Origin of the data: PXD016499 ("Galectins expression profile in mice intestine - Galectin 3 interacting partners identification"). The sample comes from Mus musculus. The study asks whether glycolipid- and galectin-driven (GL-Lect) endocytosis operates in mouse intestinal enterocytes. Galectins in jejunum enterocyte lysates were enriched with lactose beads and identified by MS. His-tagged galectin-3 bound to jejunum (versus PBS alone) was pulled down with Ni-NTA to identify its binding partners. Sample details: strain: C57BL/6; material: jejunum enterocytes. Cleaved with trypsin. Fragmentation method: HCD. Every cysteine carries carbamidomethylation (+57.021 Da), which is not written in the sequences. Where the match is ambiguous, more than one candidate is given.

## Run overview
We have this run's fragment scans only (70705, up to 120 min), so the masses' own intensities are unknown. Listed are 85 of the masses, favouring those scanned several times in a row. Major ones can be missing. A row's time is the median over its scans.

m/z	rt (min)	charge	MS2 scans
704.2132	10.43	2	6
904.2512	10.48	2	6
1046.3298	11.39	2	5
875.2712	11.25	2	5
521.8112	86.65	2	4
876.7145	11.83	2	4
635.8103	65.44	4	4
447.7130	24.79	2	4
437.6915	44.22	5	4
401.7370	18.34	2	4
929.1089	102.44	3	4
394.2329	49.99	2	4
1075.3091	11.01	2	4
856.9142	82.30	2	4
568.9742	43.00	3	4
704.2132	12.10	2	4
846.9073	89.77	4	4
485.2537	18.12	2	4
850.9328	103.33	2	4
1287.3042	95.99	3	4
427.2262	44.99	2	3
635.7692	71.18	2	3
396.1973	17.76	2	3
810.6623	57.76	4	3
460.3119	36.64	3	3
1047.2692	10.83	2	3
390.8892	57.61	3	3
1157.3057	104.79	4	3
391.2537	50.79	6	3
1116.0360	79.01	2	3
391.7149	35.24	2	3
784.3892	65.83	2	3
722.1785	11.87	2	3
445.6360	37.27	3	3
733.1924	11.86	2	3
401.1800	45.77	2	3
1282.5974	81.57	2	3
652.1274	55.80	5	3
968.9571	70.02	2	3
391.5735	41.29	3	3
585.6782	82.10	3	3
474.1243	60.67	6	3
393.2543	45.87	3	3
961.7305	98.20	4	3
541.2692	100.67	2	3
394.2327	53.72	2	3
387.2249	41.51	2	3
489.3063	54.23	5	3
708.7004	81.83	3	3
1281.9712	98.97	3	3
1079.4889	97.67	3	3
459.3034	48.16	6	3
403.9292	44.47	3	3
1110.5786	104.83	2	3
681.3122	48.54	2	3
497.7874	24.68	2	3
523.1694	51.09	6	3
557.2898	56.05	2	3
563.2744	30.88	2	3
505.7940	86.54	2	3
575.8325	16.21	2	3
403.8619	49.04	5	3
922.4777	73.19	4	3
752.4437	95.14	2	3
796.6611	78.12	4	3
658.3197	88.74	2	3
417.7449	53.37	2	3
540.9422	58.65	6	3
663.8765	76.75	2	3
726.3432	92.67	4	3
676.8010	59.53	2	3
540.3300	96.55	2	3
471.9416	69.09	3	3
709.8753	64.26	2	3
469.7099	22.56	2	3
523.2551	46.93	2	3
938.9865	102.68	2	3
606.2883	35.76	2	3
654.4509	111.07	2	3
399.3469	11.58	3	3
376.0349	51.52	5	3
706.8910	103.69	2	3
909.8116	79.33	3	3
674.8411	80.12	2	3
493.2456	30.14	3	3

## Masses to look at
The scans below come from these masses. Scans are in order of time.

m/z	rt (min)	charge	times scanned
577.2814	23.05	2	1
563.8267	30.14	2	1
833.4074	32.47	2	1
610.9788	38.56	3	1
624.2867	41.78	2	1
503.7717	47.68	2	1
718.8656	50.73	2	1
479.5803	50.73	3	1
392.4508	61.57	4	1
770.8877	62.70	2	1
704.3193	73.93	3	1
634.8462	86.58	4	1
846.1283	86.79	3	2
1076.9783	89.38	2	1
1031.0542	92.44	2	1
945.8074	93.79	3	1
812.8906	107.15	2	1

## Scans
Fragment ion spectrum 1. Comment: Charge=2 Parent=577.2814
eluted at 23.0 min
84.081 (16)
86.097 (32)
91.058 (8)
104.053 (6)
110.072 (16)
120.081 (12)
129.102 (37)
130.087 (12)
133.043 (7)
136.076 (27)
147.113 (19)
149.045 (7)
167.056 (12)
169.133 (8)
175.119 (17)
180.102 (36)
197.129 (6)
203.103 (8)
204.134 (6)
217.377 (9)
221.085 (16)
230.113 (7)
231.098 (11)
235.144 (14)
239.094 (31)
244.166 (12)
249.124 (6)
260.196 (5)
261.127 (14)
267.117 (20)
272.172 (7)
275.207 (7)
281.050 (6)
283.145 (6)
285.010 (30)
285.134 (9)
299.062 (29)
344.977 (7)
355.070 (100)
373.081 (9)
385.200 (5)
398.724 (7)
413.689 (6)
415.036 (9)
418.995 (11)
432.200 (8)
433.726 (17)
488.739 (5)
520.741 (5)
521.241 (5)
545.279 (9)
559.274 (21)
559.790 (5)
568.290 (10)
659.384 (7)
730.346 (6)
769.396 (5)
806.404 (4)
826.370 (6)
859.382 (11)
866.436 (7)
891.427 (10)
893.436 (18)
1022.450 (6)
Candidate sequences: {"LM[+15.9949]SSEEWKK": "90%"}
Identified fragments: 129.102 is y_1-H2O+, 86.097 is Imm-L/I, 147.113 is y_1+, 893.436 is y_7+, 84.081 is Imm-K-NH3, 261.127 is b_2+, 130.087 is y_1-NH3+, 545.279 is prec-CH4SO++, 275.207 is y_2+, 104.053 is Imm-M, 197.129 is b_2-CH4SO+, 521.241 is y_8++ M+1, 520.741 is y_8++, 488.739 is y_8-CH4SO++, 806.404 is y_6+

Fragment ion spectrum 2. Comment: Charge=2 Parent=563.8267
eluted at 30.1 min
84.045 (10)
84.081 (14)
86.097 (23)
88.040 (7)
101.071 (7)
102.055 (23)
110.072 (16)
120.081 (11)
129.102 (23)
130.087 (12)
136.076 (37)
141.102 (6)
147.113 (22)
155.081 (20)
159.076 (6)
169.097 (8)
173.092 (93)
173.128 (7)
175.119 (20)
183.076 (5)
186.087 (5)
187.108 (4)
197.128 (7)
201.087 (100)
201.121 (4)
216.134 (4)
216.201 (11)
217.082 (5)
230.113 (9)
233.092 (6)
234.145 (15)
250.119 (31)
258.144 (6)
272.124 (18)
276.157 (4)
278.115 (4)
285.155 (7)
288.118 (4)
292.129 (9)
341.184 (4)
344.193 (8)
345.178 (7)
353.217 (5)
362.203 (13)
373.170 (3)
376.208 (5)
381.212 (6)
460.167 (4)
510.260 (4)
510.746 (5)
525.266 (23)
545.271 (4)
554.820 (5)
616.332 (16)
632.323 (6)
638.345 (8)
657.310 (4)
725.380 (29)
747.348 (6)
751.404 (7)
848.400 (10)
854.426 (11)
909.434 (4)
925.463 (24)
Candidate sequences: {"QGVLLPDKEK": "90%"}
Identified fragments: 86.097 is Imm-L/I, 129.102 is y_1-H2O+, 102.055 is Imm-E, 147.113 is y_1+, 616.332 is y_5+, 84.081 is Imm-K-NH3, 130.087 is y_1-NH3+, 84.045 is Imm-E-H2O, 88.040 is Imm-D, 285.155 is b_3+, 101.071 is a_1+, 258.144 is y_2-H2O+, 381.212 is b_4-NH3+, 186.087 is b_2+, 554.820 is prec-H2O++, 276.157 is y_2+
Probable co-eluting peptide: AEAESLYQSK/2 at m/z 563.27, with 201.087 is b_2+, 234.145 is y_2+, 272.124 is b_3+, 362.203 is y_3+, 525.266 is y_4+, 725.380 is y_6+, 854.426 is y_7+, 925.463 is y_8+

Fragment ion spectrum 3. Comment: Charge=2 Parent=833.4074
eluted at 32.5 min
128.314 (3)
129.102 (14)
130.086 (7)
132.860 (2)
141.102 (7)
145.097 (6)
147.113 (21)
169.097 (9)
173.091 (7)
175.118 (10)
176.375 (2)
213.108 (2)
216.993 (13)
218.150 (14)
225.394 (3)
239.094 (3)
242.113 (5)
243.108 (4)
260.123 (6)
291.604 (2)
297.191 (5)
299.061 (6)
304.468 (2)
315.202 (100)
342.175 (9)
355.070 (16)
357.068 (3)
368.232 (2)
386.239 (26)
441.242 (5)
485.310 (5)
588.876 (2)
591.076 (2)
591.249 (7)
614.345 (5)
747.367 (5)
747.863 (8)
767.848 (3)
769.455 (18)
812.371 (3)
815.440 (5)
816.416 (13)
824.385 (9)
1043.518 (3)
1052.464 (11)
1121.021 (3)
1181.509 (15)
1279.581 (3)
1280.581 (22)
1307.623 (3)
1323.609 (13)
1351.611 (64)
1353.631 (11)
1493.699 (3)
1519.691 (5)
Candidate sequences: {"TASFSESRADEVAPAK": "99%"}
Identified fragments: 315.202 is y_3+, 1351.611 is b_13+, 386.239 is y_4+, 1280.581 is b_12+, 147.113 is y_1+, 1181.509 is b_11+, 129.102 is y_1-H2O+, 218.150 is y_2+, 1323.609 is a_13+, 1052.464 is b_10+, 169.097 is int. AP, 747.863 is y_14++ M+1, 173.091 is b_2+, 591.249 is b_11++, 130.086 is y_1-NH3+, 141.102 is int. AP-CO, 145.097 is a_2+, 260.123 is b_3+, 297.191 is y_3-H2O+, 1519.691 is b_15+, 242.113 is b_3-H2O+, 485.310 is y_5+, 747.367 is y_14++, 614.345 is y_6+, 1493.699 is y_14+

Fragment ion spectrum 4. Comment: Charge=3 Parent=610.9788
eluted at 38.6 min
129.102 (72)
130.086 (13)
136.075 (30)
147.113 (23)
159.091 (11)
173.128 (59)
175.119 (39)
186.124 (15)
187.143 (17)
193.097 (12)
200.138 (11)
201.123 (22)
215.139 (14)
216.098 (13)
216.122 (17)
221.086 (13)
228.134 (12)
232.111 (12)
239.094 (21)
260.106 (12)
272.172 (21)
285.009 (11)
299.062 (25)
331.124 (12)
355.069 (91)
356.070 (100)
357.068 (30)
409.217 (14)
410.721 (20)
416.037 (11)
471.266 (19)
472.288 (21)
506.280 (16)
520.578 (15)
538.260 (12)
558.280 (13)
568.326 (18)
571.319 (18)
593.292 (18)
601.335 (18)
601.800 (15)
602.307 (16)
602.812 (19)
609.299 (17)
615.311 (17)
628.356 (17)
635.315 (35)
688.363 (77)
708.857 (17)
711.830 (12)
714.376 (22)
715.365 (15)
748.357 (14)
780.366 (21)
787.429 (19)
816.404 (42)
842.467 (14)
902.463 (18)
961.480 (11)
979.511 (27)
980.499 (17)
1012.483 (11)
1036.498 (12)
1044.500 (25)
Candidate sequences: {"KVSQDGVSQDVSETVPR": "99%"}
Identified fragments: 688.363 is y_6+, 175.119 is y_1+, 1044.500 is b_10+, 714.376 is b_7+, 472.288 is y_4+, 272.172 is y_2+, 787.429 is y_7+, 902.463 is y_8+, 601.335 is y_5+, 615.311 is b_6+, 186.124 is y_3++, 558.280 is b_5+, 331.124 is int. SQD, 228.134 is y_4-NH3++

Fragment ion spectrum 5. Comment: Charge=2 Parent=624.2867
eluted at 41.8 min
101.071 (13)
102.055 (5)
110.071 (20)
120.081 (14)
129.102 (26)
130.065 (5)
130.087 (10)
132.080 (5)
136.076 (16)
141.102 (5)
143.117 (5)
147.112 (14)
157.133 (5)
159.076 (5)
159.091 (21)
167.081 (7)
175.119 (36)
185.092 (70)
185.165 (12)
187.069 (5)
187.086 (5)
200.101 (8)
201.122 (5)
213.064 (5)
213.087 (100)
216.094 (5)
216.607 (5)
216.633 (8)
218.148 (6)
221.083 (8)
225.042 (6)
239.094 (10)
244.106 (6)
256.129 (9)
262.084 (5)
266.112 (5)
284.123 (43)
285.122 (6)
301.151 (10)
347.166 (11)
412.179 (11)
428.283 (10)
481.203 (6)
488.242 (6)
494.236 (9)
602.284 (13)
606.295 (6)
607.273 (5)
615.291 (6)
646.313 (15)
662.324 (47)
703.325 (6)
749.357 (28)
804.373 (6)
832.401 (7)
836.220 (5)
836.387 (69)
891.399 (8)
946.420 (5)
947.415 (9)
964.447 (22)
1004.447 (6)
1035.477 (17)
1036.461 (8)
Candidate sequences: {"[+26.0157]-DAAQSSPAFGDR": "85%"}
Identified fragments: 213.087 is b_2+, 185.092 is a_2+, 836.387 is y_8+, 662.324 is y_6+, 284.123 is b_3+, 175.119 is y_1+, 749.357 is y_7+, 964.447 is y_9+, 1035.477 is y_10+, 120.081 is Imm-F, 101.071 is Imm-Q, 347.166 is y_3+, 412.179 is b_4+, 256.129 is a_3+, 494.236 is y_4+, 947.415 is y_9-NH3+, 200.101 is int. AQ, 481.203 is b_5-H2O+, 266.112 is b_3-H2O+

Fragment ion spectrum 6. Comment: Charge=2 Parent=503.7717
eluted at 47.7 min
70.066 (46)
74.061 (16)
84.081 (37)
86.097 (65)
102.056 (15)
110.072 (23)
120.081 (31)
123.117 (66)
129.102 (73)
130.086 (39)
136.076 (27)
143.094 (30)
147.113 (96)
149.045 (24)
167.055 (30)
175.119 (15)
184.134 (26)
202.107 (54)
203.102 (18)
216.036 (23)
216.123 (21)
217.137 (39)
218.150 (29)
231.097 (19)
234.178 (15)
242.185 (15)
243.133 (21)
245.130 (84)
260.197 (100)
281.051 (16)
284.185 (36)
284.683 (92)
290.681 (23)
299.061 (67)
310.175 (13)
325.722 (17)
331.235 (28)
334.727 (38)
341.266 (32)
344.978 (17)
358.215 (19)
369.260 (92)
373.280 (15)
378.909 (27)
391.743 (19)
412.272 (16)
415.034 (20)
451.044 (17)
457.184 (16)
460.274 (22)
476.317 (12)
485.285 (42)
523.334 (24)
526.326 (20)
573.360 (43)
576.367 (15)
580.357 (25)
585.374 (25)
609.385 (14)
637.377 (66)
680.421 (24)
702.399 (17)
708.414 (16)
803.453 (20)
Candidate sequences: {"ADFHLIYK": "90%"}
Identified fragments: 147.113 is y_1+, 129.102 is y_1-H2O+, 86.097 is Imm-L/I, 130.086 is y_1-NH3+, 84.081 is Imm-K-NH3, 120.081 is Imm-F, 136.076 is Imm-Y, 110.072 is Imm-H, 803.453 is y_6-NH3+, 310.175 is y_2+

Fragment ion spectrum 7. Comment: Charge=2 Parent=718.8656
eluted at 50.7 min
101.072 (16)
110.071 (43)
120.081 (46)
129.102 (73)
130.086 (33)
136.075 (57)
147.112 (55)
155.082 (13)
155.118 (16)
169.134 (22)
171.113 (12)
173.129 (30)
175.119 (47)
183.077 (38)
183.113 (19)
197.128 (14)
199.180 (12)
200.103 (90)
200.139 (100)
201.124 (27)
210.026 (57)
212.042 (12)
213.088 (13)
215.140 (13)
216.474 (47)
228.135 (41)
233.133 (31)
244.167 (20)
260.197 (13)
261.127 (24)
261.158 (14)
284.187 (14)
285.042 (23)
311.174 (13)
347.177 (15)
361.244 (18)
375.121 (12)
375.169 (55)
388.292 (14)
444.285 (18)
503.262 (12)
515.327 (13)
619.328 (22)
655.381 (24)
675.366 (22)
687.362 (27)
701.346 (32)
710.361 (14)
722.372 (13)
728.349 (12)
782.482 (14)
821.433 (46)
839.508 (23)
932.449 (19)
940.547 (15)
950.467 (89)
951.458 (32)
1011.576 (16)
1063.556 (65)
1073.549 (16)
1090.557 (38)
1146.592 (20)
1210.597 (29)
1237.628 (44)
Candidate sequences: {"AQFSEEDLEKLK": "90%"}
Identified fragments: 200.103 is b_2+, 129.102 is y_1-H2O+, 147.112 is y_1+, 120.081 is Imm-F, 1237.628 is y_10+, 1090.557 is y_9+, 183.077 is b_2-NH3+, 130.086 is y_1-NH3+, 619.328 is y_10++, 1073.549 is y_9-NH3+, 101.072 is Imm-Q, 347.177 is b_3+, 710.361 is prec-NH3++, 388.292 is y_3+, 260.197 is y_2+

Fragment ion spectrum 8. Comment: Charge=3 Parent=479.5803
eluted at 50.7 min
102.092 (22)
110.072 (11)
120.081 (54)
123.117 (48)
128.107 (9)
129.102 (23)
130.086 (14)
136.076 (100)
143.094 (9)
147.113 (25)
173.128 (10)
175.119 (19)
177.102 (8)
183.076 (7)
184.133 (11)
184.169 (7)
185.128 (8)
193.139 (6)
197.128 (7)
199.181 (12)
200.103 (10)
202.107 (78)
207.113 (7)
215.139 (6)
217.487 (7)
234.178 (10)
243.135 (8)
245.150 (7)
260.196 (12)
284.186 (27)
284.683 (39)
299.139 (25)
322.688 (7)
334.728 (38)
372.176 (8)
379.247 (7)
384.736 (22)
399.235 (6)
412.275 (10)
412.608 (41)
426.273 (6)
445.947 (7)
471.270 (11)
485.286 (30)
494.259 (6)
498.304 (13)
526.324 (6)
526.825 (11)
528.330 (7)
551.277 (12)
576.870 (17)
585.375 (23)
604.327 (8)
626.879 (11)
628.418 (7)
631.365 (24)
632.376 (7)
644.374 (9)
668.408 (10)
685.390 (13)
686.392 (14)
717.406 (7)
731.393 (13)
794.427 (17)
The same neutral mass as scan 7, in a different charge state and at about the same time. Shared peaks include that scan's b_2+, y_1+ and y_2+.
Candidate sequences: {"AQFSEEDLEKLK": "90%"}
Identified fragments: 120.081 is Imm-F, 147.113 is y_1+, 129.102 is y_1-H2O+, 130.086 is y_1-NH3+, 260.196 is y_2+, 200.103 is b_2+, 183.076 is b_2-NH3+

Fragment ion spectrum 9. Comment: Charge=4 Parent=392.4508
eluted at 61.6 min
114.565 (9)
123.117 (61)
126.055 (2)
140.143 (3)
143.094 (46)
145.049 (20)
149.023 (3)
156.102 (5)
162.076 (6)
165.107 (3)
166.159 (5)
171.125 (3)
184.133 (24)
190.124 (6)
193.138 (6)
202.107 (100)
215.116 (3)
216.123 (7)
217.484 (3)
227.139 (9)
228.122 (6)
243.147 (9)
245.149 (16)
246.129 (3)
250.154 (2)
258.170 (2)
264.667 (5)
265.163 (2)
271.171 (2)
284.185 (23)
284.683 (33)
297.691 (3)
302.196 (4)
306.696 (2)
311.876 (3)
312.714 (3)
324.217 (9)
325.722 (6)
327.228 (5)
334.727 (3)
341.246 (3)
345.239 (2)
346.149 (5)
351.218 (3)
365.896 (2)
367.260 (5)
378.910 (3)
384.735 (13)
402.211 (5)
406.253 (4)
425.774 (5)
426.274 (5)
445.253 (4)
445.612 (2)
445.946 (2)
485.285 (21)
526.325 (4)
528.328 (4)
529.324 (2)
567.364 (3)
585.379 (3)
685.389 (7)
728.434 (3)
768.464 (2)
Candidate sequences: not identified

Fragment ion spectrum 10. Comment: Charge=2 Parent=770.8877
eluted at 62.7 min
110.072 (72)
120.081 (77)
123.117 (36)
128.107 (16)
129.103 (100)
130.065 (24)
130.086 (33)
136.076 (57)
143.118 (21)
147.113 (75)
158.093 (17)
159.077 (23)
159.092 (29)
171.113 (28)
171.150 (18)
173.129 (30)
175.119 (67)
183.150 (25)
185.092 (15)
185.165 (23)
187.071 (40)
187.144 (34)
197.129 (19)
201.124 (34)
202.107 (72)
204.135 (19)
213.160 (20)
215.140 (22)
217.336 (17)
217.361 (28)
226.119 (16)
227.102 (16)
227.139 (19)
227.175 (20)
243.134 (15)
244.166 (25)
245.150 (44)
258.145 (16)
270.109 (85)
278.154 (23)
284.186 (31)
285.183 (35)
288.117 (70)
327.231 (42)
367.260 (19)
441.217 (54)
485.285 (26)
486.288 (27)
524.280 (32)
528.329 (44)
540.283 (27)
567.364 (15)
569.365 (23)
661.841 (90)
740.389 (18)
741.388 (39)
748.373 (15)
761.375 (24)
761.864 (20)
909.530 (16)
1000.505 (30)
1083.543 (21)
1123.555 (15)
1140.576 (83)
Candidate sequences: {"DATLGSQQSLVYMK": "99%"}
Identified fragments: 129.103 is y_1-H2O+, 270.109 is b_3-H2O+, 1140.576 is y_10+, 147.113 is y_1+, 288.117 is b_3+, 136.076 is Imm-Y, 441.217 is y_3+, 187.071 is b_2+, 130.086 is y_1-NH3+, 540.283 is y_4+, 159.077 is a_2+, 278.154 is y_2+, 1083.543 is y_9+, 740.389 is y_6+, 258.145 is int. LGS, 1123.555 is y_10-NH3+

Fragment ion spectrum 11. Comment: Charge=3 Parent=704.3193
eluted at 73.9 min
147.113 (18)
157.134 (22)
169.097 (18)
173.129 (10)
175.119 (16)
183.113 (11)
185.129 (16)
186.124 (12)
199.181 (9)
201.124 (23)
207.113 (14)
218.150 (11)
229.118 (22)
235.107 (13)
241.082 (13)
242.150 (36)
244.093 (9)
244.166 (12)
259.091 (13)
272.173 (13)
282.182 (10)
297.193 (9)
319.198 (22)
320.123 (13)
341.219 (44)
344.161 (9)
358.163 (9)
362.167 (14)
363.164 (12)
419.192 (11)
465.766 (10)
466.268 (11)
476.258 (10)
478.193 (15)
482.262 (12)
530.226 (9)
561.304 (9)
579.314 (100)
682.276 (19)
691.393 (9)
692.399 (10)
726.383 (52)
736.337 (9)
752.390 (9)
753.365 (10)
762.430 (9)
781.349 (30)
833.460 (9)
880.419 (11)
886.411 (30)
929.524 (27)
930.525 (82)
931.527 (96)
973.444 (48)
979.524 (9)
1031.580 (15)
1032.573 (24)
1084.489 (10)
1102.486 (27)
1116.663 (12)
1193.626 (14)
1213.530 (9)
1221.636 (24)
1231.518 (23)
Candidate sequences: {"YAQDFGVVEESCFPYTAK": "99%"}
Identified fragments: 579.314 is y_5+, 726.383 is y_6+, 973.444 is y_8+, 781.349 is b_7+, 886.411 is y_7+, 1102.486 is y_9+, 1231.518 is y_10+, 201.124 is y_2-NH3+, 319.198 is y_3+, 229.118 is int. VE, 682.276 is b_6+, 147.113 is y_1+, 478.193 is b_4+, 207.113 is a_2+, 235.107 is b_2+, 241.082 is int. EE-H2O, 259.091 is int. EE, 320.123 is int. DFG, 363.164 is b_3+, 482.262 is y_4+, 880.419 is b_8+, 419.192 is int. DFGV, 218.150 is y_2+, 1084.489 is y_9-H2O+, 561.304 is y_5-H2O+, 358.163 is int. VEE, 1213.530 is y_10-H2O+, 244.093 is int. QD

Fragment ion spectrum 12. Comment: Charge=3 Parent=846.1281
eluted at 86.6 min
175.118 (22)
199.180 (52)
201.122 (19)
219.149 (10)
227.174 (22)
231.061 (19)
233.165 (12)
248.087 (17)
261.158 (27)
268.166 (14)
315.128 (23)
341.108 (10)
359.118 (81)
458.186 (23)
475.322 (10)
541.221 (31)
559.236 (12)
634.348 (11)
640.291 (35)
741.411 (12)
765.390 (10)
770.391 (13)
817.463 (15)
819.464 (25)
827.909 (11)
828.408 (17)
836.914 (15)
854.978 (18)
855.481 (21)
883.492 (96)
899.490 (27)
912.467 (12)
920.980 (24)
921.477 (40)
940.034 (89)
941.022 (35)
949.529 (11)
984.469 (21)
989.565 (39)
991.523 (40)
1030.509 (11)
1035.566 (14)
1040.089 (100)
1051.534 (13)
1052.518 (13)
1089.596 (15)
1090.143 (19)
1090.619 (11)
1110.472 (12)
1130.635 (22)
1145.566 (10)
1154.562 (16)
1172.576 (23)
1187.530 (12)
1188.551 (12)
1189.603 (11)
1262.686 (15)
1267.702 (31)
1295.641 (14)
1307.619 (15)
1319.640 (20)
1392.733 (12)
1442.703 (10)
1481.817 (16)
Candidate sequences: {"DDQVTVIGAGVTLHEALAAAESLKK": "99%"}
Identified fragments: 1040.089 is y_21++, 883.492 is y_18++, 940.034 is y_19++, 359.118 is b_3+, 989.565 is y_20++, 640.291 is b_6-H2O+, 1267.702 is y_12+, 541.221 is b_5-H2O+, 819.464 is y_16++, 458.186 is b_4+, 1130.635 is y_11+, 855.481 is y_17++ M+1, 231.061 is b_2+, 201.122 is int. VT, 854.978 is y_17++, 828.408 is b_8+, 1481.817 is y_14+, 817.463 is y_8+, 741.411 is y_14++, 559.236 is b_5+, 634.348 is y_12++, 341.108 is b_3-H2O+, 475.322 is y_4+

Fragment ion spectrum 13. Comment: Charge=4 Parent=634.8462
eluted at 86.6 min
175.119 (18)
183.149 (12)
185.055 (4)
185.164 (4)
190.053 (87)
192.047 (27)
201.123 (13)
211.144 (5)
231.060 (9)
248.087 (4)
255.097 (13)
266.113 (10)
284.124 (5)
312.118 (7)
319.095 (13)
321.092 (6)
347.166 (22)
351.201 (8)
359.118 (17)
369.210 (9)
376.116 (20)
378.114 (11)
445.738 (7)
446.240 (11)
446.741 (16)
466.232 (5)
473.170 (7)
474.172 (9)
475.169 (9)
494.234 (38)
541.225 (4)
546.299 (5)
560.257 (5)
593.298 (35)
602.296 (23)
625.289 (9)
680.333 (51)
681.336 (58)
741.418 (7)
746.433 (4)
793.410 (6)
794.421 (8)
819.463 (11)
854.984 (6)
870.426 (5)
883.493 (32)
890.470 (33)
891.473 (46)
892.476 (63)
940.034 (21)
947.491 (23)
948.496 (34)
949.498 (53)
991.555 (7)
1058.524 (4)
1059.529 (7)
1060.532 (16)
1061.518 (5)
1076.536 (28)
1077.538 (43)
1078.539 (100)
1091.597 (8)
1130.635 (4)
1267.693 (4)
Same neutral mass as scan 12, in a different charge state and at about the same time. The peaks in common include scan 12's b_3+, y_11+, y_12+, y_14++, y_16++, y_17++, y_18++ and y_19++.
Candidate sequences: {"DDQVTVIGAGVTLHEALAAAESLKK": "90%"}
Identified fragments: 883.493 is y_18++, 940.034 is y_19++, 359.118 is b_3+, 819.463 is y_16++, 231.060 is b_2+, 741.418 is y_14++, 854.984 is y_17++, 746.433 is y_7+, 1267.693 is y_12+, 541.225 is b_5-H2O+, 1130.635 is y_11+

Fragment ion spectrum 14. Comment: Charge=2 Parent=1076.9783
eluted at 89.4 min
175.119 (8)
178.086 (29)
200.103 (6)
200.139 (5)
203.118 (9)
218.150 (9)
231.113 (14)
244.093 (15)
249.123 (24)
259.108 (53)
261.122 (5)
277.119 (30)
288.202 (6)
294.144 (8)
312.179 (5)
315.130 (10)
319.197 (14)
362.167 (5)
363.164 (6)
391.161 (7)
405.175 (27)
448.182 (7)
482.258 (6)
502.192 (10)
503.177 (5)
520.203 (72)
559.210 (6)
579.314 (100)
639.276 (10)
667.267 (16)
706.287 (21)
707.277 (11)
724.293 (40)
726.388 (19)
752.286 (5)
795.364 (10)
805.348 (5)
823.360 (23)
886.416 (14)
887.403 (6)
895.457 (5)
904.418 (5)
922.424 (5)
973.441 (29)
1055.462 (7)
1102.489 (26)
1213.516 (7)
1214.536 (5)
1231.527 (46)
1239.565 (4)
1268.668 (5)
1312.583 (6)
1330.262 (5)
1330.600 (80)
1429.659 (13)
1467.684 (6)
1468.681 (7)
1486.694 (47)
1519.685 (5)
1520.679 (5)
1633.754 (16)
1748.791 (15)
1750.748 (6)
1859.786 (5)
Candidate sequences: {"[+42.0106]-YAQDFGVVEESCFPYTAK": "45%"}
Identified fragments: 579.314 is y_5+, 1330.600 is y_11+, 520.203 is b_4+, 259.108 is b_2-H2O+, 1486.694 is y_13+, 1231.527 is y_10+, 724.293 is b_6+, 277.119 is b_2+, 178.086 is a_1+, 973.441 is y_8+, 405.175 is b_3+, 1102.489 is y_9+, 249.123 is a_2+, 823.360 is b_7+, 706.287 is b_6-H2O+, 726.388 is y_6+, 667.267 is b_5+, 1633.754 is y_14+, 1748.791 is y_15+, 244.093 is int. QD, 319.197 is y_3+, 886.416 is y_7+, 1429.659 is y_12+, 707.277 is b_6-NH3+, 315.130 is int. AQD, 795.364 is a_7+, 639.276 is a_5+, 502.192 is b_4-H2O+, 218.150 is y_2+, 1213.516 is y_10-H2O+, 448.182 is int. QDFG, 391.161 is int. QDF, 1468.681 is y_13-H2O+, 1312.583 is y_11-H2O+, 482.258 is y_4+, 200.103 is int. AQ, 261.122 is int. PY, 805.348 is b_7-H2O+, 200.139 is y_2-H2O+, 922.424 is b_8+, 904.418 is b_8-H2O+, 1859.786 is y_16-NH3+, 503.177 is b_4-NH3+

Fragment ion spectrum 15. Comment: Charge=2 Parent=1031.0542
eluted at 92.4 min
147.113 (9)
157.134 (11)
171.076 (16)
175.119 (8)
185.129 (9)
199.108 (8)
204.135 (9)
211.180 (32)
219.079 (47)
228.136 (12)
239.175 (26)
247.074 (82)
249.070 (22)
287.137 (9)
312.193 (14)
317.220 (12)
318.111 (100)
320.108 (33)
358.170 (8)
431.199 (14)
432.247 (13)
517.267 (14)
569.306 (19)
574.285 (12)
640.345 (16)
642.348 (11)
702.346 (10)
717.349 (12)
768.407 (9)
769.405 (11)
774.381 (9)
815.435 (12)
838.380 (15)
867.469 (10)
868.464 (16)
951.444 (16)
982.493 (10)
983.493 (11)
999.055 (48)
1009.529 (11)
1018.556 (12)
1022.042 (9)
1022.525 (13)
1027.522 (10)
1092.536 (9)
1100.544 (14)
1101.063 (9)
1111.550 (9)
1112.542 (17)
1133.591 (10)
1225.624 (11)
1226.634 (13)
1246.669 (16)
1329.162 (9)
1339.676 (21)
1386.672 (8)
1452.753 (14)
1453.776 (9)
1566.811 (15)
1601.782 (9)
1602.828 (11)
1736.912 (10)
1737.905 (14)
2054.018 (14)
Candidate sequences: {"TPLFDQIIDM[+15.9949]LRVEQVK": "90%"}
Identified fragments: 999.055 is prec-CH4SO++, 1246.669 is y_10+, 312.193 is b_3+, 1022.525 is prec-NH3++, 574.285 is b_5+, 815.435 is b_7+, 1018.556 is y_8+, 1602.828 is y_13+, 1133.591 is y_9+, 702.346 is b_6+, 147.113 is y_1+, 1022.042 is prec-H2O++, 199.108 is b_2+

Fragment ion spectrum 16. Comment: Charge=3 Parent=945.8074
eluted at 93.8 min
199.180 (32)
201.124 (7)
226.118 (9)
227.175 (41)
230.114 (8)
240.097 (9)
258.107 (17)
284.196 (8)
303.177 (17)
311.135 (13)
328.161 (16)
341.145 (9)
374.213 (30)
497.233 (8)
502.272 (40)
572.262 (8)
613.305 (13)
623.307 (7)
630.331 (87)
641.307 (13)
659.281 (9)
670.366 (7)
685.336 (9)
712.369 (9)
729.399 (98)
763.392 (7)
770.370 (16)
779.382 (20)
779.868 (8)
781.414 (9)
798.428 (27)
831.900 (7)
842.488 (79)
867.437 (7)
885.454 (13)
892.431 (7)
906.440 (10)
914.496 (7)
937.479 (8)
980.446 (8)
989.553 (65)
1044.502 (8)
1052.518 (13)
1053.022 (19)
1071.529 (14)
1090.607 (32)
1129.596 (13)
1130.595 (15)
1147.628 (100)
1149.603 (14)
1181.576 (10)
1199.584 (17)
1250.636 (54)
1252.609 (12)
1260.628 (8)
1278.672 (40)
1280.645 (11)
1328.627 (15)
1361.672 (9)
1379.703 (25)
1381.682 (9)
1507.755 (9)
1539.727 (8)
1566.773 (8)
Candidate sequences: {"LLGEGSLQSWQEQTMGTFLVQQAQR": "99%"}
Identified fragments: 1147.628 is y_10+, 729.399 is y_6+, 630.331 is y_5+, 842.488 is y_7+, 989.553 is y_8+, 227.175 is b_2+, 502.272 is y_4+, 1278.672 is y_11+, 199.180 is a_2+, 1090.607 is y_9+, 374.213 is y_3+, 798.428 is b_8+, 1379.703 is y_12+, 258.107 is int. QE, 1199.584 is b_11+, 303.177 is y_2+, 328.161 is int. QQA, 1130.595 is y_10-NH3+, 1328.627 is b_12+, 1071.529 is b_10+, 613.305 is y_5-NH3+, 885.454 is b_9+, 1129.596 is y_10-H2O+, 1181.576 is b_11-H2O+, 1361.672 is y_24++, 1507.755 is y_13+, 781.414 is b_8-NH3+, 240.097 is int. QE-H2O, 712.369 is y_6-NH3+, 1260.628 is y_11-H2O+, 230.114 is int. QT, 1539.727 is b_14-H2O+, 284.196 is b_3+, 670.366 is b_7+, 201.124 is int. SL

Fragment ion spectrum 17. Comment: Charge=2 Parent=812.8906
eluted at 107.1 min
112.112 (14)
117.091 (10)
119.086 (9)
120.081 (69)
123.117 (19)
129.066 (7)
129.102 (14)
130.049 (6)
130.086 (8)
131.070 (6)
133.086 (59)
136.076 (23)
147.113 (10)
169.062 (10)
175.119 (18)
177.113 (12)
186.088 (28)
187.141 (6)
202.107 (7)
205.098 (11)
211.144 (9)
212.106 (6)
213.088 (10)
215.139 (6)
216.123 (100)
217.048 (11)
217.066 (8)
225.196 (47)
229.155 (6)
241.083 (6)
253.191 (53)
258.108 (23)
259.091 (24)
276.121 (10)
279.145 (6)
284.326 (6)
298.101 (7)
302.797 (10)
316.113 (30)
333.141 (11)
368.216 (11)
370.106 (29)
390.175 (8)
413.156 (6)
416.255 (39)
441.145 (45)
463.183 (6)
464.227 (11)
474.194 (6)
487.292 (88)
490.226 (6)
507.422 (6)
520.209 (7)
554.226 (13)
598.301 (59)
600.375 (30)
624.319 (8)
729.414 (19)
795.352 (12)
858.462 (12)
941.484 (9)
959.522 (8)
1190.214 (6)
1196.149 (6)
Candidate sequences: {"[+26.0157]-LLYAIEETEGFGQE": "90%"}
Identified fragments: 487.292 is b_4+, 120.081 is Imm-F, 253.191 is b_2+, 225.196 is a_2+, 416.255 is b_3+, 600.375 is b_5+, 316.113 is y_3-NH3+, 186.088 is int. GQ, 259.091 is y_2-NH3+, 258.108 is y_2-H2O+, 136.076 is Imm-Y, 729.414 is b_6+, 112.112 is a_1+, 858.462 is b_7+, 333.141 is y_3+, 205.098 is int. GF, 276.121 is y_2+, 390.175 is int. GFGQ, 520.209 is y_5-NH3+, 463.183 is y_4-NH3+, 130.049 is y_1-H2O+

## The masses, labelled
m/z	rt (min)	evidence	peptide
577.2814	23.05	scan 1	LM[+15.9949]SSEEWKK
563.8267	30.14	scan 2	QGVLLPDKEK
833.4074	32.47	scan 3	TASFSESRADEVAPAK
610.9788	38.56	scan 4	KVSQDGVSQDVSETVPR
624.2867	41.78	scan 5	[+26.0157]-DAAQSSPAFGDR
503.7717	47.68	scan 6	ADFHLIYK
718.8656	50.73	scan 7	AQFSEEDLEKLK
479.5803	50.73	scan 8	AQFSEEDLEKLK
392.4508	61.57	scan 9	unknown
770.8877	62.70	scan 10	DATLGSQQSLVYMK
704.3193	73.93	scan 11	YAQDFGVVEESCFPYTAK
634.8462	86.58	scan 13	DDQVTVIGAGVTLHEALAAAESLKK
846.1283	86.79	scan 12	DDQVTVIGAGVTLHEALAAAESLKK
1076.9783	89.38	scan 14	[+42.0106]-YAQDFGVVEESCFPYTAK (only a guess)
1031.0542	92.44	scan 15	TPLFDQIIDM[+15.9949]LRVEQVK
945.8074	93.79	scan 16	LLGEGSLQSWQEQTMGTFLVQQAQR
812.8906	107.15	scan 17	[+26.0157]-LLYAIEETEGFGQE